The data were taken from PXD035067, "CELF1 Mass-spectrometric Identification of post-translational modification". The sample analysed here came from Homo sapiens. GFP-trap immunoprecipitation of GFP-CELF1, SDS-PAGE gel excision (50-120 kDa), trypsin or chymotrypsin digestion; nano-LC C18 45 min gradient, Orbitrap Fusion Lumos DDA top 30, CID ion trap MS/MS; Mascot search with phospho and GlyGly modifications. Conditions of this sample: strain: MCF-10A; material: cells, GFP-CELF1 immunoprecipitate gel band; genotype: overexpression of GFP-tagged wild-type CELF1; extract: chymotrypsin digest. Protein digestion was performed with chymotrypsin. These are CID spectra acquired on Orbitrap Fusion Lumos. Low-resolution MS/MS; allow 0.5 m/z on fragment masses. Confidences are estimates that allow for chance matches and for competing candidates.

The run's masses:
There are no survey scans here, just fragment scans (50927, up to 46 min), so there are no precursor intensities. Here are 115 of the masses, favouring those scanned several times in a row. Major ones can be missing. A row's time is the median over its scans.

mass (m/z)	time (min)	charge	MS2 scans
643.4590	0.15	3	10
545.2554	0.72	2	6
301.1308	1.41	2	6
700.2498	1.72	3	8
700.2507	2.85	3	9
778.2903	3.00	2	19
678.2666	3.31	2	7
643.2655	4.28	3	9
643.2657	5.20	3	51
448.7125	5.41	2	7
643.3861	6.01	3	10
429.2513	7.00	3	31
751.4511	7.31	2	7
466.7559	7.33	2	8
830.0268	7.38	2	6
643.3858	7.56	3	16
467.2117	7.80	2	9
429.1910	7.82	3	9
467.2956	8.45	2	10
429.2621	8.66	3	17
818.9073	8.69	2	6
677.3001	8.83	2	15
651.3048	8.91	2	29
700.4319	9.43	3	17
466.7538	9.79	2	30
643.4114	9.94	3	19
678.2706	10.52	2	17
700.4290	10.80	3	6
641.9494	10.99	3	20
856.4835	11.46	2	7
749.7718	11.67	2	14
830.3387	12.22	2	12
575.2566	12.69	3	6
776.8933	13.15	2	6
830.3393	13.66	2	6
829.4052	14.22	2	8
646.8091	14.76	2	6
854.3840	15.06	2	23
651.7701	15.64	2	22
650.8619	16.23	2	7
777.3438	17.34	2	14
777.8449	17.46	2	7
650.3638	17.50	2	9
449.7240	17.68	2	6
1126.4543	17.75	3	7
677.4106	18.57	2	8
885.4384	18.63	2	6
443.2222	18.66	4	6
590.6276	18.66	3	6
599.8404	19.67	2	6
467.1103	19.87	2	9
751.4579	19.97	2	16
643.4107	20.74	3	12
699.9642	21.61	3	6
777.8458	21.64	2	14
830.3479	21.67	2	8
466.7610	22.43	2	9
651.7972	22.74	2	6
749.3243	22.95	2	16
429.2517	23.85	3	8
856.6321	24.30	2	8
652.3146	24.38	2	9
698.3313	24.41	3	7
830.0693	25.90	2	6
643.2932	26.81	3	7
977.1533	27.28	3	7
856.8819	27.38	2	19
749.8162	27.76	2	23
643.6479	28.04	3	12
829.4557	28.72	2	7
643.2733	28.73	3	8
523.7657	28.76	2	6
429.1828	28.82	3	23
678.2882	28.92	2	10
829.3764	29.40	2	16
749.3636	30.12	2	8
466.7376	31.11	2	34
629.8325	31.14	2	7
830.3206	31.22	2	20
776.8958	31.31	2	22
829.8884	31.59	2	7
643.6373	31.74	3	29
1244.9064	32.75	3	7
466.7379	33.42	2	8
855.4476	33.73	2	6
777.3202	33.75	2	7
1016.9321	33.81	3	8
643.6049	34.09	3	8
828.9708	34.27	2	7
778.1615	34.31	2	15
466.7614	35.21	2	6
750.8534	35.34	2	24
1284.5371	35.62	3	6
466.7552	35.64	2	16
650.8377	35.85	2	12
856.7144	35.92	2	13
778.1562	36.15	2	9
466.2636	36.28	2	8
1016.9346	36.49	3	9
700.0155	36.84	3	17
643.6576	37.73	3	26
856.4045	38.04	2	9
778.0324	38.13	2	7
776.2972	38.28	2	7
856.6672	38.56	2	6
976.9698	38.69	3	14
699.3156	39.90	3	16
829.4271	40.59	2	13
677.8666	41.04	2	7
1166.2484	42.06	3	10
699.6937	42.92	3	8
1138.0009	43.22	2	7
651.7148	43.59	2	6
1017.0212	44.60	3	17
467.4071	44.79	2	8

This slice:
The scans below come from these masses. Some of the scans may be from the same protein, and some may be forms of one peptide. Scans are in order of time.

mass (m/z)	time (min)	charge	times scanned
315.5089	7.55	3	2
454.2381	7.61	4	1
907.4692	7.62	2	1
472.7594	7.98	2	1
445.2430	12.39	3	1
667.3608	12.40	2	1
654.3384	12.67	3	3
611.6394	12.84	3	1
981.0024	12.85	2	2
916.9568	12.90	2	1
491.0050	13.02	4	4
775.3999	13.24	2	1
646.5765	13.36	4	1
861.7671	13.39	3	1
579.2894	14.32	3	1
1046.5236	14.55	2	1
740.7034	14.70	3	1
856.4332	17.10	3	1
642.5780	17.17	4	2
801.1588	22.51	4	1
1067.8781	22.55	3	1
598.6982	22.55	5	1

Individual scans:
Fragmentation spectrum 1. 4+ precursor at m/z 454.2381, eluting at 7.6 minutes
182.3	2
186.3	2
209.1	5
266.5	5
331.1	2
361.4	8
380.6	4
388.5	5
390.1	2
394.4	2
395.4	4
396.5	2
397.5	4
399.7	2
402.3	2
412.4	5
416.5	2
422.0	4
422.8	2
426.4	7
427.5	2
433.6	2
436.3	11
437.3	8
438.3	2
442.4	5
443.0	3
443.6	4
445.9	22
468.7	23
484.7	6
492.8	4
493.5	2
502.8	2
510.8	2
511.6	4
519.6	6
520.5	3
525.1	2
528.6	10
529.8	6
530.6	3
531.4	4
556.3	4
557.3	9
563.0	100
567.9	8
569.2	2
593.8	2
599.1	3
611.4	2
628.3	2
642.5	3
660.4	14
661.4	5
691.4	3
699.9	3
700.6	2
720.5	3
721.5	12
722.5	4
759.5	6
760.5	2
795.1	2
Putative peptide: KPADSEKNNAVEDRKL (very strong)
Protein: CUGBP Elav-like family member 1 (CELF1, Q92879)
Ions assigned:
182.3	2	?
186.3	2	?
209.1	5	?
266.5	5	?
331.1	2	?
361.4	8	?
380.6	4	?
388.5	5	?
390.1	2	?
394.4	2	?
395.4	4	?
396.5	2	?
397.5	4	?
399.7	2	?
402.3	2	?
412.4	5	b4
416.5	2	?
422.0	4	?
422.8	2	?
426.4	7	?
427.5	2	?
433.6	2	?
436.3	11	?
437.3	8	?
438.3	2	?
442.4	5	?
443.0	3	?
443.6	4	?
445.9	22	?
468.7	23	y12+++
484.7	6	?
492.8	4	b9++
493.5	2	?
502.8	2	?
510.8	2	?
511.6	4	?
519.6	6	?
520.5	3	?
525.1	2	?
528.6	10	b10++
529.8	6	?
530.6	3	?
531.4	4	y4
556.3	4	?
557.3	9	?
563.0	100	y15+++
567.9	8	?
569.2	2	?
593.8	2	?
599.1	3	?
611.4	2	?
628.3	2	?
642.5	3	?
660.4	14	y5
661.4	5	y5 iso1
691.4	3	?
699.9	3	?
700.6	2	?
720.5	3	?
721.5	12	?
722.5	4	?
759.5	6	?
760.5	2	?
795.1	2	?

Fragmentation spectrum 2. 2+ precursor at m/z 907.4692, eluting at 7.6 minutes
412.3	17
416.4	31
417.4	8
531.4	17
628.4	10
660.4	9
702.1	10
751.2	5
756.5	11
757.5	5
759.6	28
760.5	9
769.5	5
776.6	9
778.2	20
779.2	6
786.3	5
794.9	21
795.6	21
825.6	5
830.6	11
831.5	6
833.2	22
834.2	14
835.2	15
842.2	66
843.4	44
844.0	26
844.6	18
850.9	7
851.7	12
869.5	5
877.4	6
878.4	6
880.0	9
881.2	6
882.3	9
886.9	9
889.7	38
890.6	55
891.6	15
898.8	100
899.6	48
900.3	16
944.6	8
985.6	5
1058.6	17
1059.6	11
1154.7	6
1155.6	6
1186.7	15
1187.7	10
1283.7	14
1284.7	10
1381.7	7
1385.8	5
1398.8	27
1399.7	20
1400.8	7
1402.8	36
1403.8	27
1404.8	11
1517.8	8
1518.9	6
The same neutral mass as scan 1, in a different charge state and at about the same time. The peaks in common include scan 1's b4, y4 and y5.
Putative peptide: KPADSEKNNAVEDRKL (very strong)
Protein: CUGBP Elav-like family member 1 (CELF1, Q92879)
Ions assigned:
412.3	17	b4
416.4	31	y3
417.4	8	y3 iso1
531.4	17	y4
628.4	10	b6
660.4	9	y5
702.1	10	y12++
751.2	5	?
756.5	11	b7
757.5	5	b7 iso1
759.6	28	y13++ or y6
760.5	9	?
769.5	5	?
776.6	9	?
778.2	20	b14++
779.2	6	?
786.3	5	?
794.9	21	?
795.6	21	?
825.6	5	?
830.6	11	y7
831.5	6	y7 iso1
833.2	22	?
834.2	14	?
835.2	15	?
842.2	66	b15++
843.4	44	?
844.0	26	?
844.6	18	?
850.9	7	?
851.7	12	?
869.5	5	?
877.4	6	?
878.4	6	?
880.0	9	?
881.2	6	?
882.3	9	?
886.9	9	?
889.7	38	?
890.6	55	?
891.6	15	?
898.8	100	parent-H2O++
899.6	48	?
900.3	16	?
944.6	8	y8
985.6	5	?
1058.6	17	y9
1059.6	11	y9 iso1
1154.7	6	b11
1155.6	6	b11 iso1
1186.7	15	y10
1187.7	10	y10 iso1
1283.7	14	b12
1284.7	10	b12 iso1
1381.7	7	b13-NH3
1385.8	5	y12-NH3
1398.8	27	b13
1399.7	20	b13 iso1
1400.8	7	?
1402.8	36	y12
1403.8	27	y12 iso1
1404.8	11	?
1517.8	8	y13
1518.9	6	y13 iso1

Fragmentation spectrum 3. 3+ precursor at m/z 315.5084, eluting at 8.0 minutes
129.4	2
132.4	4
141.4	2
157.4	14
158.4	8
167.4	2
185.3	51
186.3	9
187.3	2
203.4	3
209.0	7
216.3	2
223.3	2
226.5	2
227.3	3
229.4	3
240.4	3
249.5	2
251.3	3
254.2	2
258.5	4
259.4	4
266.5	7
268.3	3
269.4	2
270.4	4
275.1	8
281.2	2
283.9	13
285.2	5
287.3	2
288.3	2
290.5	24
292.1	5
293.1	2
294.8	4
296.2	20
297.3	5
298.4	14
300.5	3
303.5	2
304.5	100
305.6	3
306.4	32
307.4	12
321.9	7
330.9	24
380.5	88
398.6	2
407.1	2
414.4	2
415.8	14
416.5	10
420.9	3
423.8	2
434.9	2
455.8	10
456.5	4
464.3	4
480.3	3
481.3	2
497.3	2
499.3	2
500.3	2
Putative peptide: NAVEDRKL (very strong)
Protein: CUGBP Elav-like family member 1 (CELF1, Q92879) (or a close relative)
Ions assigned:
129.4	2	?
132.4	4	?
141.4	2	?
157.4	14	?
158.4	8	?
167.4	2	?
185.3	51	?
186.3	9	?
187.3	2	?
203.4	3	?
209.0	7	?
216.3	2	?
223.3	2	?
226.5	2	?
227.3	3	?
229.4	3	?
240.4	3	?
249.5	2	?
251.3	3	?
254.2	2	?
258.5	4	?
259.4	4	?
266.5	7	?
268.3	3	?
269.4	2	?
270.4	4	?
275.1	8	?
281.2	2	?
283.9	13	?
285.2	5	b3
287.3	2	?
288.3	2	?
290.5	24	?
292.1	5	?
293.1	2	?
294.8	4	?
296.2	20	?
297.3	5	?
298.4	14	?
300.5	3	?
303.5	2	?
304.5	100	?
305.6	3	?
306.4	32	?
307.4	12	?
321.9	7	?
330.9	24	y5++
380.5	88	y6++
398.6	2	?
407.1	2	?
414.4	2	?
415.8	14	y7++
416.5	10	y3
420.9	3	?
423.8	2	?
434.9	2	?
455.8	10	?
456.5	4	?
464.3	4	?
480.3	3	?
481.3	2	?
497.3	2	?
499.3	2	?
500.3	2	?

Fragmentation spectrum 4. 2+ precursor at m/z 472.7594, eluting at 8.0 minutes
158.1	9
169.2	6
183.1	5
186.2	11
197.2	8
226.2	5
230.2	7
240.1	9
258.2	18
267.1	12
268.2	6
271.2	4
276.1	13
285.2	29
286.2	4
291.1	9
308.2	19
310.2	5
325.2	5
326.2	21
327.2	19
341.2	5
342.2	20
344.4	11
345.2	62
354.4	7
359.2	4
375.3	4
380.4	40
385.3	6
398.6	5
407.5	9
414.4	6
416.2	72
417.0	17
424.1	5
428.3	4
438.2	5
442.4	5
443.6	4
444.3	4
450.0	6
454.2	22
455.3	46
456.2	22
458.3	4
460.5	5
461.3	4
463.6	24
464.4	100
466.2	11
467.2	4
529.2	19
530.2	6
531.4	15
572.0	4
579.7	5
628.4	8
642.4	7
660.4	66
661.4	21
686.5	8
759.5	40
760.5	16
Relative to scan 2, this peptide measures about 869.42 Da lighter. The peaks in common include that scan's y4 and y5. Shifted by that mass: scan 2's b11 to 285.2 (b3 here), b13 to 529.2 (b5 here).
Putative peptide: NAVEDRKL (very strong)
Protein: CUGBP Elav-like family member 1 (CELF1, Q92879) (or a close relative)
Ions assigned:
158.1	9	a2
169.2	6	b2-NH3
183.1	5	?
186.2	11	b2
197.2	8	?
226.2	5	?
230.2	7	?
240.1	9	?
258.2	18	?
267.1	12	b3-H2O
268.2	6	?
271.2	4	?
276.1	13	?
285.2	29	b3
286.2	4	?
291.1	9	?
308.2	19	?
310.2	5	?
325.2	5	?
326.2	21	?
327.2	19	?
341.2	5	?
342.2	20	?
344.4	11	?
345.2	62	?
354.4	7	?
359.2	4	?
375.3	4	?
380.4	40	y6++
385.3	6	?
398.6	5	?
407.5	9	?
414.4	6	?
416.2	72	y3 or y7++
417.0	17	?
424.1	5	?
428.3	4	?
438.2	5	?
442.4	5	?
443.6	4	?
444.3	4	?
450.0	6	?
454.2	22	?
455.3	46	?
456.2	22	?
458.3	4	?
460.5	5	?
461.3	4	?
463.6	24	?
464.4	100	?
466.2	11	?
467.2	4	?
529.2	19	b5
530.2	6	b5 iso1
531.4	15	y4
572.0	4	?
579.7	5	?
628.4	8	?
642.4	7	y5-H2O
660.4	66	y5
661.4	21	y5 iso1
686.5	8	?
759.5	40	y6
760.5	16	y6 iso1

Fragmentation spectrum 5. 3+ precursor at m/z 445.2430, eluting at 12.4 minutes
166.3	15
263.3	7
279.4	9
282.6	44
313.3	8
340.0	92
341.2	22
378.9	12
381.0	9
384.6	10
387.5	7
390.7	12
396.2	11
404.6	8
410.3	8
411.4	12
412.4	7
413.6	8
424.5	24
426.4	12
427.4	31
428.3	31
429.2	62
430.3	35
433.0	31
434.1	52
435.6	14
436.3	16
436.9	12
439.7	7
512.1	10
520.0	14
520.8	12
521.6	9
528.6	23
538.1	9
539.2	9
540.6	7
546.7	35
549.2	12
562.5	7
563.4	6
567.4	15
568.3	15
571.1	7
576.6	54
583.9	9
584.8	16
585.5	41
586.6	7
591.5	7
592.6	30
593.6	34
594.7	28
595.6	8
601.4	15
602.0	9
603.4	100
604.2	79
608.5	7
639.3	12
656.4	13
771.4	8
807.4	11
Putative peptide: KNNAVEDRKLF (very strong)
Protein: CUGBP Elav-like family member 1 (CELF1, Q92879)
Ions assigned:
166.3	15	y1
263.3	7	?
279.4	9	?
282.6	44	?
313.3	8	?
340.0	92	y5++
341.2	22	?
378.9	12	?
381.0	9	?
384.6	10	?
387.5	7	?
390.7	12	?
396.2	11	?
404.6	8	y6++
410.3	8	?
411.4	12	?
412.4	7	?
413.6	8	?
424.5	24	?
426.4	12	?
427.4	31	?
428.3	31	b4
429.2	62	?
430.3	35	?
433.0	31	?
434.1	52	?
435.6	14	?
436.3	16	?
436.9	12	?
439.7	7	?
512.1	10	?
520.0	14	?
520.8	12	?
521.6	9	?
528.6	23	b9++
538.1	9	?
539.2	9	?
540.6	7	?
546.7	35	y9++
549.2	12	?
562.5	7	?
563.4	6	?
567.4	15	?
568.3	15	?
571.1	7	?
576.6	54	?
583.9	9	?
584.8	16	b10++
585.5	41	?
586.6	7	?
591.5	7	?
592.6	30	?
593.6	34	?
594.7	28	?
595.6	8	?
601.4	15	?
602.0	9	?
603.4	100	y10++
604.2	79	?
608.5	7	?
639.3	12	?
656.4	13	b6
771.4	8	b7
807.4	11	y6

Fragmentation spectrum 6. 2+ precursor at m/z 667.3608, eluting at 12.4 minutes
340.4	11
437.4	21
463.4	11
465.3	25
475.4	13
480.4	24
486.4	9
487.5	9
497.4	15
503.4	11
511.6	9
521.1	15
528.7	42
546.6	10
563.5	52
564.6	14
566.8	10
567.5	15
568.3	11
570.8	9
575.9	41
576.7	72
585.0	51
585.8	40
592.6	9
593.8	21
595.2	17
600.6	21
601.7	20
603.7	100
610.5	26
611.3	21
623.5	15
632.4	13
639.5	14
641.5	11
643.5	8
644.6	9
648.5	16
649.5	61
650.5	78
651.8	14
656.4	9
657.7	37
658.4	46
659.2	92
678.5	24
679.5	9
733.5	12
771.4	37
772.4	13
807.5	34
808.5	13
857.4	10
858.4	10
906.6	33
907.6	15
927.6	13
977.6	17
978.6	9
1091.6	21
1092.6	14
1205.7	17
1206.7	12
Same neutral mass as scan 5, at another charge and at about the same time. Shared peaks include that scan's b6, b7, b10++, y6 and y10++.
Putative peptide: KNNAVEDRKLF (very strong)
Protein: CUGBP Elav-like family member 1 (CELF1, Q92879)
Ions assigned:
340.4	11	?
437.4	21	?
463.4	11	?
465.3	25	?
475.4	13	?
480.4	24	?
486.4	9	?
487.5	9	?
497.4	15	?
503.4	11	?
511.6	9	?
521.1	15	?
528.7	42	?
546.6	10	?
563.5	52	y4
564.6	14	y4 iso1
566.8	10	?
567.5	15	?
568.3	11	?
570.8	9	?
575.9	41	?
576.7	72	?
585.0	51	b10++
585.8	40	?
592.6	9	?
593.8	21	?
595.2	17	?
600.6	21	?
601.7	20	?
603.7	100	y10++
610.5	26	?
611.3	21	?
623.5	15	?
632.4	13	?
639.5	14	?
641.5	11	?
643.5	8	?
644.6	9	?
648.5	16	?
649.5	61	?
650.5	78	?
651.8	14	?
656.4	9	b6
657.7	37	?
658.4	46	parent-H2O++
659.2	92	parent-NH3++
678.5	24	y5
679.5	9	y5 iso1
733.5	12	?
771.4	37	b7
772.4	13	b7 iso1
807.5	34	y6
808.5	13	y6 iso1
857.4	10	?
858.4	10	?
906.6	33	y7
907.6	15	y7 iso1
927.6	13	b8
977.6	17	y8
978.6	9	y8 iso1
1091.6	21	y9
1092.6	14	y9 iso1
1205.7	17	y10
1206.7	12	y10 iso1

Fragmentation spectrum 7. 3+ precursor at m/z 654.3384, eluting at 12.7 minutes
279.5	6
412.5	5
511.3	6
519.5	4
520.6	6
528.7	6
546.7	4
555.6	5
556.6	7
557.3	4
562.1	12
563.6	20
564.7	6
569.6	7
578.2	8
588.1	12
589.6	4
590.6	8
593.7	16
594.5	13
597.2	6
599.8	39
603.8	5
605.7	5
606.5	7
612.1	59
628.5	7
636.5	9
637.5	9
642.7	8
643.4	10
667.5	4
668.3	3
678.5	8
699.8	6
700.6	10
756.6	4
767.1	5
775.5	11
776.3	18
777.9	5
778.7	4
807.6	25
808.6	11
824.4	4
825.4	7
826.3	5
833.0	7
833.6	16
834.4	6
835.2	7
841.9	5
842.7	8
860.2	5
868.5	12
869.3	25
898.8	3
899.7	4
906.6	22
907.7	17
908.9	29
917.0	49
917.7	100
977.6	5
Compared with scan 2, the neutral mass is about 147.07 Da heavier. Recurring here: scan 2's b4, b6 and b7. Shifted by that mass, divided by the ion's charge: that scan's y3 to 563.6 (y4 here), y4 to 678.5 (y5 here), y5 to 807.6 (y6 here), y7 to 977.6 (y8 here), y12++ to 775.5 (y13++ here).
Putative peptide: KPADSEKNNAVEDRKLF (very strong)
Protein: CUGBP Elav-like family member 1 (CELF1, Q92879)
Ions assigned:
279.5	6	?
412.5	5	b4
511.3	6	?
519.5	4	?
520.6	6	?
528.7	6	?
546.7	4	?
555.6	5	?
556.6	7	?
557.3	4	?
562.1	12	?
563.6	20	y4
564.7	6	y4 iso1
569.6	7	?
578.2	8	b11++
588.1	12	?
589.6	4	?
590.6	8	?
593.7	16	?
594.5	13	?
597.2	6	?
599.8	39	?
603.8	5	?
605.7	5	?
606.5	7	?
612.1	59	y16+++
628.5	7	b6
636.5	9	?
637.5	9	?
642.7	8	b12++
643.4	10	?
667.5	4	y11++
668.3	3	?
678.5	8	y5
699.8	6	?
700.6	10	?
756.6	4	b7
767.1	5	?
775.5	11	y13++
776.3	18	?
777.9	5	?
778.7	4	?
807.6	25	y6
808.6	11	y6 iso1
824.4	4	?
825.4	7	?
826.3	5	?
833.0	7	?
833.6	16	?
834.4	6	?
835.2	7	?
841.9	5	?
842.7	8	?
860.2	5	?
868.5	12	y15++
869.3	25	?
898.8	3	b16++
899.7	4	?
906.6	22	y7
907.7	17	?
908.9	29	?
917.0	49	y16++
917.7	100	?
977.6	5	y8

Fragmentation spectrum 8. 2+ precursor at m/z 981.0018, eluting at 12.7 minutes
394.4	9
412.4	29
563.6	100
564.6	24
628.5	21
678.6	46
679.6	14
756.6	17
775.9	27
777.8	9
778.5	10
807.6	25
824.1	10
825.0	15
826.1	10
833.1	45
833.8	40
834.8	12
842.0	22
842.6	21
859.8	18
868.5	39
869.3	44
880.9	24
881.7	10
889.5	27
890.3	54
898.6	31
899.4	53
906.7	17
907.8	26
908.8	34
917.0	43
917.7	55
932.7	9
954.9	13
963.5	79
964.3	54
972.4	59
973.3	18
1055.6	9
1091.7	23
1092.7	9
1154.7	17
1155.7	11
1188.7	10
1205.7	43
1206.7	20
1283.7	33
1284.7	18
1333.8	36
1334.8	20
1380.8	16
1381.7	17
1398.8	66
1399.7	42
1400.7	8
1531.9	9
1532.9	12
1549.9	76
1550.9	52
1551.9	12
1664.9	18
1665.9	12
The same neutral mass as scan 7, in a different charge state and at about the same time. The peaks in common include scan 7's b7, b16++, y4, y5, y6, y7, y15++ and y16++.
Putative peptide: KPADSEKNNAVEDRKLF (very strong)
Protein: CUGBP Elav-like family member 1 (CELF1, Q92879)
Ions assigned:
394.4	9	b4-H2O
412.4	29	b4
563.6	100	y4
564.6	24	y4 iso1
628.5	21	b6
678.6	46	y5
679.6	14	y5 iso1
756.6	17	b7
775.9	27	?
777.8	9	?
778.5	10	?
807.6	25	y6
824.1	10	y14-H2O++
825.0	15	?
826.1	10	?
833.1	45	y14++
833.8	40	?
834.8	12	?
842.0	22	b15++
842.6	21	?
859.8	18	?
868.5	39	y15++
869.3	44	?
880.9	24	?
881.7	10	?
889.5	27	y7-NH3
890.3	54	?
898.6	31	b16++
899.4	53	?
906.7	17	y7
907.8	26	?
908.8	34	?
917.0	43	y16++
917.7	55	?
932.7	9	?
954.9	13	?
963.5	79	?
964.3	54	?
972.4	59	parent-H2O++
973.3	18	?
1055.6	9	b10
1091.7	23	y9
1092.7	9	y9 iso1
1154.7	17	b11
1155.7	11	b11 iso1
1188.7	10	y10-NH3
1205.7	43	y10
1206.7	20	y10 iso1
1283.7	33	b12
1284.7	18	b12 iso1
1333.8	36	y11
1334.8	20	y11 iso1
1380.8	16	b13-H2O
1381.7	17	b13-NH3
1398.8	66	b13
1399.7	42	b13 iso1
1400.7	8	?
1531.9	9	y13-H2O
1532.9	12	y13-NH3
1549.9	76	y13
1550.9	52	y13 iso1
1551.9	12	?
1664.9	18	y14
1665.9	12	?

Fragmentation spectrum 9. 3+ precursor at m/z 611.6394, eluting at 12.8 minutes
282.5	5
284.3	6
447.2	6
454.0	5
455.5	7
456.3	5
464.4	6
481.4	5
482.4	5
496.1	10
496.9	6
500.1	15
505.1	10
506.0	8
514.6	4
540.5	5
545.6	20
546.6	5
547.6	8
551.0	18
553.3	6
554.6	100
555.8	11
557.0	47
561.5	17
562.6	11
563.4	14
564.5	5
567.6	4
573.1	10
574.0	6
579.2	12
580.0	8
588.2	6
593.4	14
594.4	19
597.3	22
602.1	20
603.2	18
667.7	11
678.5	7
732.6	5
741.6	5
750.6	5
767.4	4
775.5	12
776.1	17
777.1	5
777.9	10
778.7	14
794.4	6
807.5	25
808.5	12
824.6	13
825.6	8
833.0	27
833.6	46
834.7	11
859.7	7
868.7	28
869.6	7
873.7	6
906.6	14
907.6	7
Relative to scan 8, this peptide measures about 128.09 Da lighter. Recurring here: that scan's y4, y5, y6, y7, y14++ and y15++. Moved by the same mass, divided by the ion's charge: scan 8's b4 to 284.3 (b3 here), b6 to 500.1 (b5 here), b15++ to 777.9 (b14++ here).
Putative peptide: PADSEKNNAVEDRKLF (very strong)
Protein: CUGBP Elav-like family member 1 (CELF1, Q92879)
Ions assigned:
282.5	5	?
284.3	6	b3
447.2	6	?
454.0	5	?
455.5	7	?
456.3	5	?
464.4	6	b9++
481.4	5	?
482.4	5	?
496.1	10	?
496.9	6	?
500.1	15	b5
505.1	10	?
506.0	8	?
514.6	4	?
540.5	5	?
545.6	20	?
546.6	5	?
547.6	8	?
551.0	18	?
553.3	6	?
554.6	100	?
555.8	11	y14+++
557.0	47	b15+++
561.5	17	?
562.6	11	?
563.4	14	y4
564.5	5	y4 iso1
567.6	4	?
573.1	10	?
574.0	6	?
579.2	12	?
580.0	8	?
588.2	6	?
593.4	14	?
594.4	19	?
597.3	22	?
602.1	20	?
603.2	18	?
667.7	11	y11++
678.5	7	y5
732.6	5	?
741.6	5	?
750.6	5	?
767.4	4	?
775.5	12	y13++
776.1	17	?
777.1	5	?
777.9	10	b14++
778.7	14	?
794.4	6	?
807.5	25	y6
808.5	12	y6 iso1
824.6	13	?
825.6	8	?
833.0	27	y14++
833.6	46	?
834.7	11	?
859.7	7	?
868.7	28	y15++
869.6	7	?
873.7	6	?
906.6	14	y7
907.6	7	y7 iso1

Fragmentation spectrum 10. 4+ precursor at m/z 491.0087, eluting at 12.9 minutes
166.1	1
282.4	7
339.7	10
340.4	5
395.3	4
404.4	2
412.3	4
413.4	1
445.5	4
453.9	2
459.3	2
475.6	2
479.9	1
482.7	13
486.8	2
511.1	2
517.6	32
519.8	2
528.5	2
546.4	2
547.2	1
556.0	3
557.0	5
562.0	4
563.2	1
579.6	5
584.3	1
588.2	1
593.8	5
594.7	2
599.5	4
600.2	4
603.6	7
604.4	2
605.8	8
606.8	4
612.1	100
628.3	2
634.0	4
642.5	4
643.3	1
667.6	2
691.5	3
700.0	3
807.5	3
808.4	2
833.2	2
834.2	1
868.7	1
The same neutral mass as scan 7, at another charge and at about the same time. The peaks in common include scan 7's b4, b12++, y6, y11++ and y16+++.
Putative peptide: KPADSEKNNAVEDRKLF (strong)
Protein: CUGBP Elav-like family member 1 (CELF1, Q92879)
Ions assigned:
166.1	1	?
282.4	7	y4++
339.7	10	y5++
340.4	5	?
395.3	4	?
404.4	2	?
412.3	4	b4
413.4	1	b4 iso1
445.5	4	?
453.9	2	?
459.3	2	?
475.6	2	?
479.9	1	?
482.7	13	y12-H2O+++ or y12-NH3+++
486.8	2	?
511.1	2	?
517.6	32	y13+++
519.8	2	?
528.5	2	b10++
546.4	2	?
547.2	1	?
556.0	3	?
557.0	5	?
562.0	4	?
563.2	1	?
579.6	5	?
584.3	1	?
588.2	1	?
593.8	5	?
594.7	2	?
599.5	4	?
600.2	4	?
603.6	7	y10++
604.4	2	?
605.8	8	?
606.8	4	?
612.1	100	y16+++
628.3	2	?
634.0	4	?
642.5	4	b12++
643.3	1	?
667.6	2	y11++
691.5	3	?
700.0	3	b13++
807.5	3	y6
808.4	2	y6 iso1
833.2	2	?
834.2	1	?
868.7	1	?

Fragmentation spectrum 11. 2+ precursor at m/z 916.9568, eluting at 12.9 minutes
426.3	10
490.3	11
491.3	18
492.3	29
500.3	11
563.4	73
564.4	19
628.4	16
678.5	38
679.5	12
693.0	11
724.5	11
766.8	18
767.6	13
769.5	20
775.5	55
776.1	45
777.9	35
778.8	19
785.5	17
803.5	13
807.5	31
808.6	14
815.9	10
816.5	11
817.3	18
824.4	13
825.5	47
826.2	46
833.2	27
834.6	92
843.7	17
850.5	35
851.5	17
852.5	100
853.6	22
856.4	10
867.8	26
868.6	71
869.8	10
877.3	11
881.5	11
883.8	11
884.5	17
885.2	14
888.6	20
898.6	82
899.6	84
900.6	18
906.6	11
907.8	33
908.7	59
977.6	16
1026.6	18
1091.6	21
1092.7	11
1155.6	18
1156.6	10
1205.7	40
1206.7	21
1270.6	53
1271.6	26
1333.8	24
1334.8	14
The same neutral mass as scan 9, in a different charge state and at about the same time. The peaks in common include scan 9's b5, y4, y5, y6, y7, y13++, y14++ and y15++.
Putative peptide: PADSEKNNAVEDRKLF (very strong)
Protein: CUGBP Elav-like family member 1 (CELF1, Q92879)
Ions assigned:
426.3	10	?
490.3	11	?
491.3	18	?
492.3	29	?
500.3	11	b5
563.4	73	y4
564.4	19	y4 iso1
628.4	16	b6
678.5	38	y5
679.5	12	y5 iso1
693.0	11	?
724.5	11	b7-H2O
766.8	18	?
767.6	13	?
769.5	20	?
775.5	55	y13++
776.1	45	?
777.9	35	?
778.8	19	?
785.5	17	?
803.5	13	?
807.5	31	y6
808.6	14	y6 iso1
815.9	10	?
816.5	11	?
817.3	18	?
824.4	13	?
825.5	47	?
826.2	46	?
833.2	27	y14++
834.6	92	b15++
843.7	17	?
850.5	35	?
851.5	17	?
852.5	100	?
853.6	22	?
856.4	10	b8
867.8	26	?
868.6	71	y15++
869.8	10	?
877.3	11	?
881.5	11	?
883.8	11	?
884.5	17	?
885.2	14	?
888.6	20	y7-H2O
898.6	82	?
899.6	84	?
900.6	18	?
906.6	11	y7
907.8	33	parent-H2O++
908.7	59	?
977.6	16	y8
1026.6	18	b10
1091.6	21	y9
1092.7	11	y9 iso1
1155.6	18	b11
1156.6	10	b11 iso1
1205.7	40	y10
1206.7	21	y10 iso1
1270.6	53	b12
1271.6	26	b12 iso1
1333.8	24	y11
1334.8	14	y11 iso1

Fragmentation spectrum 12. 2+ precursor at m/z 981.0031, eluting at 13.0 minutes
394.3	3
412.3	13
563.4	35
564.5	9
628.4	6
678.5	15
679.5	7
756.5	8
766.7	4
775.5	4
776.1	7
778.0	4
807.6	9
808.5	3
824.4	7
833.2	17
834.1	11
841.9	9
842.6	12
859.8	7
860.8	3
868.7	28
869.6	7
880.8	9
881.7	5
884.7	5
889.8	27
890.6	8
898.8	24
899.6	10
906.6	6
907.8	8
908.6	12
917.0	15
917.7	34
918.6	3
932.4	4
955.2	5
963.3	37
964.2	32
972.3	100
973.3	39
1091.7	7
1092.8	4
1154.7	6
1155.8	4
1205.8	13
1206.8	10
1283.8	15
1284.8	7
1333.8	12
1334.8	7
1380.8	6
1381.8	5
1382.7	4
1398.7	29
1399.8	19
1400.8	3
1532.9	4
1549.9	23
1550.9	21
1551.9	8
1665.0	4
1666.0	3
The same neutral mass as scan 7, in a different charge state and at about the same time. Recurring here: scan 7's b16++, y4, y5, y6, y7, y13++, y15++ and y16++.
Putative peptide: KPADSEKNNAVEDRKLF (very strong)
Protein: CUGBP Elav-like family member 1 (CELF1, Q92879)
Ions assigned:
394.3	3	b4-H2O
412.3	13	b4
563.4	35	y4
564.5	9	y4 iso1
628.4	6	b6
678.5	15	y5
679.5	7	y5 iso1
756.5	8	b7
766.7	4	?
775.5	4	y13++
776.1	7	?
778.0	4	b14++
807.6	9	y6
808.5	3	y6 iso1
824.4	7	?
833.2	17	y14++ or b15-H2O++
834.1	11	?
841.9	9	b15++
842.6	12	?
859.8	7	?
860.8	3	?
868.7	28	y15++
869.6	7	?
880.8	9	?
881.7	5	?
884.7	5	?
889.8	27	?
890.6	8	?
898.8	24	b16++
899.6	10	?
906.6	6	y7
907.8	8	?
908.6	12	?
917.0	15	y16++
917.7	34	?
918.6	3	?
932.4	4	?
955.2	5	?
963.3	37	?
964.2	32	?
972.3	100	parent-H2O++
973.3	39	?
1091.7	7	y9
1092.8	4	y9 iso1
1154.7	6	b11
1155.8	4	b11 iso1
1205.8	13	y10
1206.8	10	y10 iso1
1283.8	15	b12
1284.8	7	b12 iso1
1333.8	12	y11
1334.8	7	y11 iso1
1380.8	6	b13-H2O
1381.8	5	?
1382.7	4	?
1398.7	29	b13
1399.8	19	b13 iso1
1400.8	3	?
1532.9	4	y13-NH3
1549.9	23	y13
1550.9	21	y13 iso1
1551.9	8	?
1665.0	4	?
1666.0	3	?

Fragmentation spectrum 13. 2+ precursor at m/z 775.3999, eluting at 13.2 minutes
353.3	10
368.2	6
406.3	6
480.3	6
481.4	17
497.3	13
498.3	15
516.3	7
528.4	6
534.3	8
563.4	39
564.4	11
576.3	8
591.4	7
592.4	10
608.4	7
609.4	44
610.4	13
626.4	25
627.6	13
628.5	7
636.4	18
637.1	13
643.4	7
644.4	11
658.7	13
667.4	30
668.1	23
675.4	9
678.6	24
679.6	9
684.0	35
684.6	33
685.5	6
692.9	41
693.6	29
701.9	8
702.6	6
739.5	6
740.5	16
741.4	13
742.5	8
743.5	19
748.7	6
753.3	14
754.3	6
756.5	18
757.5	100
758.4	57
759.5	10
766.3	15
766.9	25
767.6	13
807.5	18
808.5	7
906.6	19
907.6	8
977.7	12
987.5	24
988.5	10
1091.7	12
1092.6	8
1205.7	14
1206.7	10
Relative to scan 5, the neutral mass is about 216.08 Da heavier. Shared peaks include that scan's y6. Shifted by that mass, divided by the ion's charge: scan 5's b4 to 644.4 (b6 here), b7 to 987.5 (b9 here), b9++ to 636.4 (b11++ here), b10++ to 692.9 (b12++ here).
Putative peptide: SEKNNAVEDRKLF (very strong)
Protein: CUGBP Elav-like family member 1 (CELF1, Q92879)
Ions assigned:
353.3	10	?
368.2	6	?
406.3	6	?
480.3	6	y8-H2O++
481.4	17	?
497.3	13	?
498.3	15	?
516.3	7	?
528.4	6	?
534.3	8	?
563.4	39	y4
564.4	11	y4 iso1
576.3	8	?
591.4	7	?
592.4	10	?
608.4	7	?
609.4	44	?
610.4	13	?
626.4	25	b6-H2O
627.6	13	b6-H2O iso1
628.5	7	?
636.4	18	b11++
637.1	13	?
643.4	7	?
644.4	11	b6
658.7	13	?
667.4	30	y11++
668.1	23	?
675.4	9	?
678.6	24	?
679.6	9	?
684.0	35	?
684.6	33	?
685.5	6	?
692.9	41	b12++
693.6	29	?
701.9	8	?
702.6	6	?
739.5	6	?
740.5	16	?
741.4	13	?
742.5	8	?
743.5	19	b7
748.7	6	?
753.3	14	?
754.3	6	?
756.5	18	?
757.5	100	?
758.4	57	?
759.5	10	?
766.3	15	?
766.9	25	?
767.6	13	?
807.5	18	y6
808.5	7	y6 iso1
906.6	19	y7
907.6	8	y7 iso1
977.7	12	y8
987.5	24	b9
988.5	10	b9 iso1
1091.7	12	y9
1092.6	8	y9 iso1
1205.7	14	y10
1206.7	10	y10 iso1

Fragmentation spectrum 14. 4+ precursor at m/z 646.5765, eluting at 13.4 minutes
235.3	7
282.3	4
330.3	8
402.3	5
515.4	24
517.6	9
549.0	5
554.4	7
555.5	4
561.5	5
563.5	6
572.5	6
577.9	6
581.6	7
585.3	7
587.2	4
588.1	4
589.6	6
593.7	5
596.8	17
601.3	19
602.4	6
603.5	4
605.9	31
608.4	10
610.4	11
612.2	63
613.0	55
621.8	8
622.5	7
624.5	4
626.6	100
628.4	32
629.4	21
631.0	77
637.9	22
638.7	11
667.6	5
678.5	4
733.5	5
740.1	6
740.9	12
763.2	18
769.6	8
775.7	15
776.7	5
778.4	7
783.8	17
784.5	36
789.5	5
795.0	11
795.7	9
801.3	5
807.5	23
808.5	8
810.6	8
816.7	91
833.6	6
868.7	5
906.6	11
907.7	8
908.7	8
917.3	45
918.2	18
Against scan 7, the neutral mass is about 622.28 Da heavier. Recurring here: scan 7's y4, y5, y6, y7, y11++, y13++ and y16++.
Putative peptide: HPIQM[Oxidation]KPADSEKNNAVEDRKLF (very strong)
Protein: CUGBP Elav-like family member 1 (CELF1, Q92879)
Ions assigned:
235.3	7	b2
282.3	4	?
330.3	8	?
402.3	5	?
515.4	24	?
517.6	9	y13+++ or b9++
549.0	5	?
554.4	7	?
555.5	4	?
561.5	5	?
563.5	6	y4
572.5	6	?
577.9	6	?
581.6	7	?
585.3	7	?
587.2	4	?
588.1	4	?
589.6	6	?
593.7	5	?
596.8	17	?
601.3	19	?
602.4	6	?
603.5	4	?
605.9	31	?
608.4	10	?
610.4	11	?
612.2	63	?
613.0	55	?
621.8	8	?
622.5	7	?
624.5	4	?
626.6	100	?
628.4	32	?
629.4	21	?
631.0	77	?
637.9	22	?
638.7	11	?
667.6	5	y11++
678.5	4	y5
733.5	5	?
740.1	6	?
740.9	12	?
763.2	18	?
769.6	8	?
775.7	15	y13++
776.7	5	?
778.4	7	?
783.8	17	y20+++
784.5	36	?
789.5	5	y6-H2O
795.0	11	b14-H2O++
795.7	9	?
801.3	5	?
807.5	23	y6
808.5	8	y6 iso1
810.6	8	?
816.7	91	?
833.6	6	?
868.7	5	?
906.6	11	y7
907.7	8	y7 iso1
908.7	8	?
917.3	45	y16++
918.2	18	?

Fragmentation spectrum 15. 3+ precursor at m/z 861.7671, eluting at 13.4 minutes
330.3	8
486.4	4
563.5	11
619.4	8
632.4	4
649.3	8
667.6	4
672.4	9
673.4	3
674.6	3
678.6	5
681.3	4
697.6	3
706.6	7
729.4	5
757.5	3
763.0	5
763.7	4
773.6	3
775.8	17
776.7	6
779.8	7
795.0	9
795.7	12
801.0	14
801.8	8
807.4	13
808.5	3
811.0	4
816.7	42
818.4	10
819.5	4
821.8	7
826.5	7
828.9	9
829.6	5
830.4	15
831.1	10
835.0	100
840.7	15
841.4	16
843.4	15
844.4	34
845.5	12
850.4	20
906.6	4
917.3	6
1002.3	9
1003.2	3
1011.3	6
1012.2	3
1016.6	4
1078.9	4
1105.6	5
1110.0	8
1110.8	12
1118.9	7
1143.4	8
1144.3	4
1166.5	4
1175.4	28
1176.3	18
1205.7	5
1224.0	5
Same neutral mass as scan 14, at another charge and at about the same time. Recurring here: that scan's y4, y5, y6, y7, y11++ and y13++.
Putative peptide: HPIQM[Oxidation]KPADSEKNNAVEDRKLF (very strong)
Protein: CUGBP Elav-like family member 1 (CELF1, Q92879)
Ions assigned:
330.3	8	b3-H2O
486.4	4	?
563.5	11	y4
619.4	8	?
632.4	4	?
649.3	8	?
667.6	4	y11++
672.4	9	?
673.4	3	?
674.6	3	?
678.6	5	y5
681.3	4	?
697.6	3	?
706.6	7	?
729.4	5	?
757.5	3	?
763.0	5	?
763.7	4	?
773.6	3	?
775.8	17	y13++
776.7	6	?
779.8	7	?
795.0	9	b14-H2O++
795.7	12	?
801.0	14	?
801.8	8	?
807.4	13	y6
808.5	3	y6 iso1
811.0	4	?
816.7	42	?
818.4	10	?
819.5	4	?
821.8	7	?
826.5	7	?
828.9	9	?
829.6	5	?
830.4	15	b7-H2O or b15-H2O++
831.1	10	?
835.0	100	?
840.7	15	?
841.4	16	?
843.4	15	?
844.4	34	?
845.5	12	?
850.4	20	?
906.6	4	y7
917.3	6	?
1002.3	9	?
1003.2	3	?
1011.3	6	?
1012.2	3	?
1016.6	4	?
1078.9	4	?
1105.6	5	?
1110.0	8	?
1110.8	12	?
1118.9	7	?
1143.4	8	?
1144.3	4	?
1166.5	4	?
1175.4	28	y20++
1176.3	18	?
1205.7	5	y10
1224.0	5	?

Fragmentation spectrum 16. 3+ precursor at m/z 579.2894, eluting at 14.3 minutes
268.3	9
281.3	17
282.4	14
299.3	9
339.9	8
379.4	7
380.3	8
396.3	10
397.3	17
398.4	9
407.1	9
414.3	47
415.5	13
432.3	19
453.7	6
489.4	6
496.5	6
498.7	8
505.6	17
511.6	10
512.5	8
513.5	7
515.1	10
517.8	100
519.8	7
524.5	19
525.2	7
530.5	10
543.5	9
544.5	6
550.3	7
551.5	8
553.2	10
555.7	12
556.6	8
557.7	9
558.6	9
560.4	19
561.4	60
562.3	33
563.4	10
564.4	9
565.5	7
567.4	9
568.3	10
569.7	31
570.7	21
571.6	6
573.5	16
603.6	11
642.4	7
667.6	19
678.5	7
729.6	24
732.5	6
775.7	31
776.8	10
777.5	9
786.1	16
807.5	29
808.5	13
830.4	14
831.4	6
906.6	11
Compared with scan 9, the neutral mass is about 97.05 Da lighter. The peaks in common include that scan's y5, y6, y7, y11++ and y13++. Moved by the same mass, divided by the ion's charge: that scan's b14++ to 729.6 (b13++ here).
Putative peptide: ADSEKNNAVEDRKLF (very strong)
Protein: CUGBP Elav-like family member 1 (CELF1, Q92879)
Ions assigned:
268.3	9	?
281.3	17	?
282.4	14	?
299.3	9	?
339.9	8	y5++
379.4	7	?
380.3	8	b7++
396.3	10	?
397.3	17	?
398.4	9	?
407.1	9	?
414.3	47	?
415.5	13	?
432.3	19	?
453.7	6	y7++
489.4	6	y8++
496.5	6	?
498.7	8	?
505.6	17	?
511.6	10	?
512.5	8	?
513.5	7	?
515.1	10	?
517.8	100	?
519.8	7	?
524.5	19	?
525.2	7	?
530.5	10	?
543.5	9	?
544.5	6	?
550.3	7	?
551.5	8	?
553.2	10	?
555.7	12	?
556.6	8	?
557.7	9	?
558.6	9	?
560.4	19	?
561.4	60	?
562.3	33	?
563.4	10	?
564.4	9	?
565.5	7	?
567.4	9	?
568.3	10	?
569.7	31	?
570.7	21	?
571.6	6	?
573.5	16	parent-H2O+++
603.6	11	y10++
642.4	7	?
667.6	19	y11++
678.5	7	y5
729.6	24	b13++
732.5	6	?
775.7	31	y13++
776.8	10	?
777.5	9	?
786.1	16	b14++
807.5	29	y6
808.5	13	y6 iso1
830.4	14	b8
831.4	6	b8 iso1
906.6	11	y7

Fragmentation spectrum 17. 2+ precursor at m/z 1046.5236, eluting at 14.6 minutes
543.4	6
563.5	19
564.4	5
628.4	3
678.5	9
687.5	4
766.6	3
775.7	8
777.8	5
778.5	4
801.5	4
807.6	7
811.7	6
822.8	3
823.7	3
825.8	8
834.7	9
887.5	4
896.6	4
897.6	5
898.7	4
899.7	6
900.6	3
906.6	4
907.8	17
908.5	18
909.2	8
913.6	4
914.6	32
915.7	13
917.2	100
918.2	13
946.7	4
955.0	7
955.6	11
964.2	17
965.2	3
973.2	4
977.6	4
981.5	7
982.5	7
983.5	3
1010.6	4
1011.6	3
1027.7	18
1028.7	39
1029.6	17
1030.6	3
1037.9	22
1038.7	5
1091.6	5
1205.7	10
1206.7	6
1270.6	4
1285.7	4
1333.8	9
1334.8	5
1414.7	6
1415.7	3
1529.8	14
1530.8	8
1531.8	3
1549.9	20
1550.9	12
Against scan 7, the neutral mass is about 131.04 Da heavier. Shared peaks include that scan's y4, y5, y6, y7, y8, y13++ and y16++. Moved by the same mass, divided by the ion's charge: that scan's b4 to 543.4 (b5 here), b7 to 887.5 (b8 here), b16++ to 964.2 (b17++ here).
Putative peptide: MKPADSEKNNAVEDRKLF (very strong)
Protein: CUGBP Elav-like family member 1 (CELF1, Q92879)
Ions assigned:
543.4	6	b5
563.5	19	y4
564.4	5	y4 iso1
628.4	3	?
678.5	9	y5
687.5	4	?
766.6	3	?
775.7	8	y13++
777.8	5	?
778.5	4	?
801.5	4	?
807.6	7	y6
811.7	6	?
822.8	3	?
823.7	3	?
825.8	8	?
834.7	9	b15-H2O++
887.5	4	b8
896.6	4	?
897.6	5	?
898.7	4	?
899.7	6	?
900.6	3	?
906.6	4	y7
907.8	17	?
908.5	18	?
909.2	8	?
913.6	4	?
914.6	32	?
915.7	13	?
917.2	100	y16++
918.2	13	?
946.7	4	?
955.0	7	?
955.6	11	?
964.2	17	b17++
965.2	3	?
973.2	4	?
977.6	4	y8
981.5	7	?
982.5	7	?
983.5	3	?
1010.6	4	?
1011.6	3	?
1027.7	18	?
1028.7	39	?
1029.6	17	?
1030.6	3	?
1037.9	22	parent-H2O++
1038.7	5	?
1091.6	5	y9
1205.7	10	y10
1206.7	6	y10 iso1
1270.6	4	?
1285.7	4	b12
1333.8	9	y11
1334.8	5	y11 iso1
1414.7	6	b13
1415.7	3	b13 iso1
1529.8	14	b14
1530.8	8	b14 iso1
1531.8	3	?
1549.9	20	y13
1550.9	12	y13 iso1

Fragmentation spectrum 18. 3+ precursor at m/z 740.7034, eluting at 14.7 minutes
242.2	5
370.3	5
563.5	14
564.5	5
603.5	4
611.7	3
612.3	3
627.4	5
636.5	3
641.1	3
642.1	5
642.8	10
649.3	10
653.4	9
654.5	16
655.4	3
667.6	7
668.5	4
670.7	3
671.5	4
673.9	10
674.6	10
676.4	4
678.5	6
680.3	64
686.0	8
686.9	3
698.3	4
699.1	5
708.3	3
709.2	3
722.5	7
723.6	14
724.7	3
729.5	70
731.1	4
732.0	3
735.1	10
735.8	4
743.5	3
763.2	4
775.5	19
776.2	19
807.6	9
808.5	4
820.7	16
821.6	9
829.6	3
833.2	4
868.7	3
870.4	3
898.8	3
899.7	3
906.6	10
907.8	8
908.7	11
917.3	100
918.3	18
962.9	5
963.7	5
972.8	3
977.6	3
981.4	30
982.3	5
Relative to scan 17, this peptide measures about 128.06 Da heavier. Shared peaks include scan 17's y4, y5, y6, y7, y8, y13++ and y16++. Moved by the same mass: that scan's b5 to 671.5 (b6 here).
Putative peptide: QMKPADSEKNNAVEDRKLF (very strong)
Protein: CUGBP Elav-like family member 1 (CELF1, Q92879)
Ions assigned:
242.2	5	b2-H2O
370.3	5	b3-H2O
563.5	14	y4
564.5	5	y4 iso1
603.5	4	y10++
611.7	3	?
612.3	3	?
627.4	5	?
636.5	3	?
641.1	3	?
642.1	5	?
642.8	10	?
649.3	10	?
653.4	9	b6-H2O
654.5	16	y17+++ or b6-NH3
655.4	3	?
667.6	7	y11++
668.5	4	?
670.7	3	?
671.5	4	b6
673.9	10	?
674.6	10	?
676.4	4	?
678.5	6	y5
680.3	64	?
686.0	8	b18+++
686.9	3	?
698.3	4	?
699.1	5	?
708.3	3	?
709.2	3	?
722.5	7	?
723.6	14	?
724.7	3	?
729.5	70	?
731.1	4	?
732.0	3	?
735.1	10	parent-H2O+++
735.8	4	?
743.5	3	?
763.2	4	?
775.5	19	y13++
776.2	19	?
807.6	9	y6
808.5	4	y6 iso1
820.7	16	b15-H2O++
821.6	9	?
829.6	3	b15++
833.2	4	y14++
868.7	3	y15++
870.4	3	b8-NH3
898.8	3	?
899.7	3	?
906.6	10	y7
907.8	8	?
908.7	11	?
917.3	100	y16++
918.3	18	?
962.9	5	?
963.7	5	?
972.8	3	?
977.6	3	y8
981.4	30	y17++
982.3	5	?

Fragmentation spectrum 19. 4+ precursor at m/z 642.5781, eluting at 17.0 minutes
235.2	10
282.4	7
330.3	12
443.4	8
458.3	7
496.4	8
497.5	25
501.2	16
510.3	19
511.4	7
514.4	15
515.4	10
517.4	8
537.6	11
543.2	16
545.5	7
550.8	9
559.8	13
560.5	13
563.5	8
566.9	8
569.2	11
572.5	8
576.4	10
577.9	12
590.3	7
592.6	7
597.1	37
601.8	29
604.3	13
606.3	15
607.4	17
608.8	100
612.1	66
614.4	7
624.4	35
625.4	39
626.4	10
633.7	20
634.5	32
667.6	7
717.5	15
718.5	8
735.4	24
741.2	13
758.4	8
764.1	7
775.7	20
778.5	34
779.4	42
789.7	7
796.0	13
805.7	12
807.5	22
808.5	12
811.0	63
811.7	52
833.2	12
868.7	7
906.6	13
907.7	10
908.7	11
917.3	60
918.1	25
Against scan 14, this peptide measures about 15.99 Da lighter. Recurring here: that scan's b2, y4, y6, y7, y11++, y13++ and y16++. Shifted by that mass, divided by the ion's charge: that scan's y20+++ to 778.5.
Putative peptide: HPIQMKPADSEKNNAVEDRKLF (very strong)
Protein: CUGBP Elav-like family member 1 (CELF1, Q92879)
Ions assigned:
235.2	10	b2
282.4	7	y4++
330.3	12	b3-H2O
443.4	8	?
458.3	7	b4-H2O
496.4	8	?
497.5	25	?
501.2	16	?
510.3	19	?
511.4	7	?
514.4	15	?
515.4	10	?
517.4	8	y13+++
537.6	11	?
543.2	16	?
545.5	7	y4-H2O
550.8	9	?
559.8	13	?
560.5	13	?
563.5	8	y4
566.9	8	?
569.2	11	?
572.5	8	?
576.4	10	?
577.9	12	?
590.3	7	b5-NH3
592.6	7	?
597.1	37	?
601.8	29	?
604.3	13	?
606.3	15	?
607.4	17	b5
608.8	100	?
612.1	66	y16+++
614.4	7	?
624.4	35	?
625.4	39	?
626.4	10	?
633.7	20	?
634.5	32	?
667.6	7	y11++
717.5	15	b6-H2O
718.5	8	b6-H2O iso1
735.4	24	b6
741.2	13	?
758.4	8	?
764.1	7	?
775.7	20	y13++
778.5	34	y20+++
779.4	42	?
789.7	7	?
796.0	13	b14++
805.7	12	?
807.5	22	y6
808.5	12	y6 iso1
811.0	63	y21+++
811.7	52	?
833.2	12	y14++
868.7	7	y15++
906.6	13	y7
907.7	10	?
908.7	11	?
917.3	60	y16++
918.1	25	?

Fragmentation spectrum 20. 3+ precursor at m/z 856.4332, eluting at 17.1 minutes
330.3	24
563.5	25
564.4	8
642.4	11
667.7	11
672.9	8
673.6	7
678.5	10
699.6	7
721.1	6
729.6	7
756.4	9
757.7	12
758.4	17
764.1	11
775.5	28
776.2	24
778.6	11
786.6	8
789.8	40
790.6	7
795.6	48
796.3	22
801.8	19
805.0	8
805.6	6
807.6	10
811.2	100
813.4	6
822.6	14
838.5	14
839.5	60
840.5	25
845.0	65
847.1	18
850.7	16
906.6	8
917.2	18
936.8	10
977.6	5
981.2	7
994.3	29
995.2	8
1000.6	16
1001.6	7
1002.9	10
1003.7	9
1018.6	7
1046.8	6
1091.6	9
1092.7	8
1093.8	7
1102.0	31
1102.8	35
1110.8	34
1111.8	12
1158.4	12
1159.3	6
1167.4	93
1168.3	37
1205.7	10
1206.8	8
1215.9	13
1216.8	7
The same neutral mass as scan 19, in a different charge state and at about the same time. Recurring here: scan 19's y4, y6, y7, y11++, y13++, y16++, y20+++ and y21+++.
Putative peptide: HPIQMKPADSEKNNAVEDRKLF (very strong)
Protein: CUGBP Elav-like family member 1 (CELF1, Q92879)
Ions assigned:
330.3	24	?
563.5	25	y4
564.4	8	y4 iso1
642.4	11	?
667.7	11	y11++
672.9	8	b12-H2O++
673.6	7	?
678.5	10	y5
699.6	7	?
721.1	6	b19+++
729.6	7	?
756.4	9	?
757.7	12	?
758.4	17	?
764.1	11	?
775.5	28	y13++
776.2	24	?
778.6	11	y20+++
786.6	8	?
789.8	40	?
790.6	7	?
795.6	48	?
796.3	22	b14++
801.8	19	?
805.0	8	?
805.6	6	?
807.6	10	y6
811.2	100	y21+++
813.4	6	?
822.6	14	b15-H2O++
838.5	14	?
839.5	60	?
840.5	25	?
845.0	65	?
847.1	18	?
850.7	16	parent-H2O+++
906.6	8	y7
917.2	18	y16++
936.8	10	?
977.6	5	y8
981.2	7	y17++
994.3	29	?
995.2	8	?
1000.6	16	b9-H2O
1001.6	7	?
1002.9	10	b18++
1003.7	9	?
1018.6	7	b9
1046.8	6	y18++
1091.6	9	y9
1092.7	8	?
1093.8	7	?
1102.0	31	?
1102.8	35	?
1110.8	34	y19++
1111.8	12	?
1158.4	12	?
1159.3	6	?
1167.4	93	y20++
1168.3	37	?
1205.7	10	y10
1206.8	8	y10 iso1
1215.9	13	y21++
1216.8	7	?

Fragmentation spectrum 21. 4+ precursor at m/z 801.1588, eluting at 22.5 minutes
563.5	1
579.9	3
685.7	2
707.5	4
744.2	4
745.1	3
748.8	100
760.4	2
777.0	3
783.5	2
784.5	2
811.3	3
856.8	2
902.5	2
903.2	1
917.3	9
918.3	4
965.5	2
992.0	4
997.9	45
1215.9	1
Putative peptide: VLPGMHHPIQMKPADSEKNNAVEDRKLF (weak)
Protein: CUGBP Elav-like family member 1 (CELF1, Q92879), if the peptide is right
Ions assigned:
563.5	1	?
579.9	3	?
685.7	2	?
707.5	4	?
744.2	4	?
745.1	3	?
748.8	100	?
760.4	2	?
777.0	3	?
783.5	2	?
784.5	2	?
811.3	3	?
856.8	2	?
902.5	2	?
903.2	1	?
917.3	9	y16++
918.3	4	?
965.5	2	?
992.0	4	?
997.9	45	?
1215.9	1	?

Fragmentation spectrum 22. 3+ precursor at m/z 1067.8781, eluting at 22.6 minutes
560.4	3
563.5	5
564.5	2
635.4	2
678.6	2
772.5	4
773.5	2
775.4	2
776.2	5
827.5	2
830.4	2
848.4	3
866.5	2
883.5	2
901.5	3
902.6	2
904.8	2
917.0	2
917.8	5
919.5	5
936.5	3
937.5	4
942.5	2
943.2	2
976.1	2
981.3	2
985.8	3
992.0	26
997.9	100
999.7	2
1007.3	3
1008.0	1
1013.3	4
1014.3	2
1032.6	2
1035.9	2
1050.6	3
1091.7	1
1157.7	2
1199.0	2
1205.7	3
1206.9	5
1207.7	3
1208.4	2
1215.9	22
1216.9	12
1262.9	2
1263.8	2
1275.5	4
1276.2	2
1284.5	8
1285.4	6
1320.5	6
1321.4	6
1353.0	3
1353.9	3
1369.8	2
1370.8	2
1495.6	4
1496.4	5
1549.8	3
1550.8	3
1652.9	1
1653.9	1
Relative to scan 19, the neutral mass is about 634.33 Da heavier. Shared peaks include scan 19's y4 and y16++. Shifted by that mass: scan 19's b6 to 1369.8 (b12 here).
Putative peptide: VLPGMHHPIQMKPADSEKNNAVEDRKLF (strong)
Protein: CUGBP Elav-like family member 1 (CELF1, Q92879)
Ions assigned:
560.4	3	?
563.5	5	y4
564.5	2	y4 iso1
635.4	2	?
678.6	2	y5
772.5	4	b7
773.5	2	b7 iso1
775.4	2	?
776.2	5	?
827.5	2	?
830.4	2	?
848.4	3	?
866.5	2	?
883.5	2	?
901.5	3	?
902.6	2	?
904.8	2	?
917.0	2	y16++
917.8	5	?
919.5	5	?
936.5	3	?
937.5	4	?
942.5	2	?
943.2	2	?
976.1	2	?
981.3	2	?
985.8	3	?
992.0	26	?
997.9	100	?
999.7	2	?
1007.3	3	?
1008.0	1	?
1013.3	4	?
1014.3	2	?
1032.6	2	?
1035.9	2	?
1050.6	3	?
1091.7	1	?
1157.7	2	?
1199.0	2	?
1205.7	3	y10
1206.9	5	?
1207.7	3	?
1208.4	2	?
1215.9	22	y21++
1216.9	12	?
1262.9	2	?
1263.8	2	?
1275.5	4	?
1276.2	2	?
1284.5	8	y22++
1285.4	6	?
1320.5	6	b24++
1321.4	6	?
1353.0	3	?
1353.9	3	?
1369.8	2	b12
1370.8	2	b12 iso1
1495.6	4	y26++
1496.4	5	?
1549.8	3	y13
1550.8	3	y13 iso1
1652.9	1	b15
1653.9	1	b15 iso1

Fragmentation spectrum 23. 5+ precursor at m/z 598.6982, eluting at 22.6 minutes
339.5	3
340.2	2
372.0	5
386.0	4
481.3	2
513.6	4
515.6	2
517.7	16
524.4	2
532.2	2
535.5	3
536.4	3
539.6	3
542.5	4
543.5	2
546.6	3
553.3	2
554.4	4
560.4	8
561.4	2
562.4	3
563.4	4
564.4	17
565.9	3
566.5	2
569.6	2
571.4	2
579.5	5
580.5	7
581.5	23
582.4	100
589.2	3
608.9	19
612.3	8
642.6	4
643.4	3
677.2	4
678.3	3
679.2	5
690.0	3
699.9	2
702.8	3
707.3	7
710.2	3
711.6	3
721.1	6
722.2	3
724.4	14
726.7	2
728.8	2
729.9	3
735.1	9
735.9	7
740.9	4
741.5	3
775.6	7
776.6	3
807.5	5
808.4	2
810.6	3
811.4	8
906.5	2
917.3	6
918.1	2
Compared with scan 19, this peptide measures about 422.17 Da heavier. Shared peaks include that scan's y4, y6, y7 and y13+++.
Putative peptide: PGMHHPIQMKPADSEKNNAVEDRKLF (strong)
Protein: CUGBP Elav-like family member 1 (CELF1, Q92879)
Ions assigned:
339.5	3	?
340.2	2	?
372.0	5	?
386.0	4	?
481.3	2	?
513.6	4	?
515.6	2	?
517.7	16	y13+++
524.4	2	?
532.2	2	?
535.5	3	?
536.4	3	?
539.6	3	?
542.5	4	?
543.5	2	?
546.6	3	?
553.3	2	?
554.4	4	?
560.4	8	b5
561.4	2	b5 iso1
562.4	3	?
563.4	4	y4
564.4	17	?
565.9	3	?
566.5	2	?
569.6	2	?
571.4	2	?
579.5	5	?
580.5	7	?
581.5	23	?
582.4	100	?
589.2	3	?
608.9	19	?
612.3	8	?
642.6	4	?
643.4	3	?
677.2	4	?
678.3	3	?
679.2	5	?
690.0	3	?
699.9	2	?
702.8	3	?
707.3	7	?
710.2	3	?
711.6	3	?
721.1	6	?
722.2	3	?
724.4	14	?
726.7	2	?
728.8	2	?
729.9	3	?
735.1	9	y19-H2O+++ or y19-NH3+++
735.9	7	?
740.9	4	?
741.5	3	?
775.6	7	?
776.6	3	?
807.5	5	y6
808.4	2	y6 iso1
810.6	3	?
811.4	8	?
906.5	2	y7
917.3	6	?
918.1	2	?

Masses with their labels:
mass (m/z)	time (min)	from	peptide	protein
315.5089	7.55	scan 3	NAVEDRKL	CELF1 (or a close relative)
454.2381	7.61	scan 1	KPADSEKNNAVEDRKL	CELF1
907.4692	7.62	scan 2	KPADSEKNNAVEDRKL	CELF1
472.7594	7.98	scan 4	NAVEDRKL	CELF1 (or a close relative)
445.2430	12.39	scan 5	KNNAVEDRKLF	CELF1
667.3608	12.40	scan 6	KNNAVEDRKLF	CELF1
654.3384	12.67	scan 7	KPADSEKNNAVEDRKLF	CELF1
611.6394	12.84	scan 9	PADSEKNNAVEDRKLF	CELF1
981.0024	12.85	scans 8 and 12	KPADSEKNNAVEDRKLF	CELF1
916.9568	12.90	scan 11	PADSEKNNAVEDRKLF	CELF1
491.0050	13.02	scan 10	KPADSEKNNAVEDRKLF	CELF1
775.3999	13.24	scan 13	SEKNNAVEDRKLF	CELF1
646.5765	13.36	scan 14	HPIQM[Oxidation]KPADSEKNNAVEDRKLF	CELF1
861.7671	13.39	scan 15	HPIQM[Oxidation]KPADSEKNNAVEDRKLF	CELF1
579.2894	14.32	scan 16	ADSEKNNAVEDRKLF	CELF1
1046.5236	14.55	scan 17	MKPADSEKNNAVEDRKLF	CELF1
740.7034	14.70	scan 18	QMKPADSEKNNAVEDRKLF	CELF1
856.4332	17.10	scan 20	HPIQMKPADSEKNNAVEDRKLF	CELF1
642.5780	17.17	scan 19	HPIQMKPADSEKNNAVEDRKLF	CELF1
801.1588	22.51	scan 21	VLPGMHHPIQMKPADSEKNNAVEDRKLF (uncertain)	CELF1, if the peptide is right
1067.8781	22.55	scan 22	VLPGMHHPIQMKPADSEKNNAVEDRKLF	CELF1
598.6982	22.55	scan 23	PGMHHPIQMKPADSEKNNAVEDRKLF	CELF1

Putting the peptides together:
- Scans 1, 2, 3, 4, 5, 6, 7, 8, 9, 10, 11, 12, 13, 14, 15, 16, 17, 18, 19, 20, 22 and 23: 12 peptides of CUGBP Elav-like family member 1 (CELF1, Q92879). These scans cover residues 84-111 of its 486 residues. 1 of the peptides could also come from a close relative. Scan 21 may belong here too.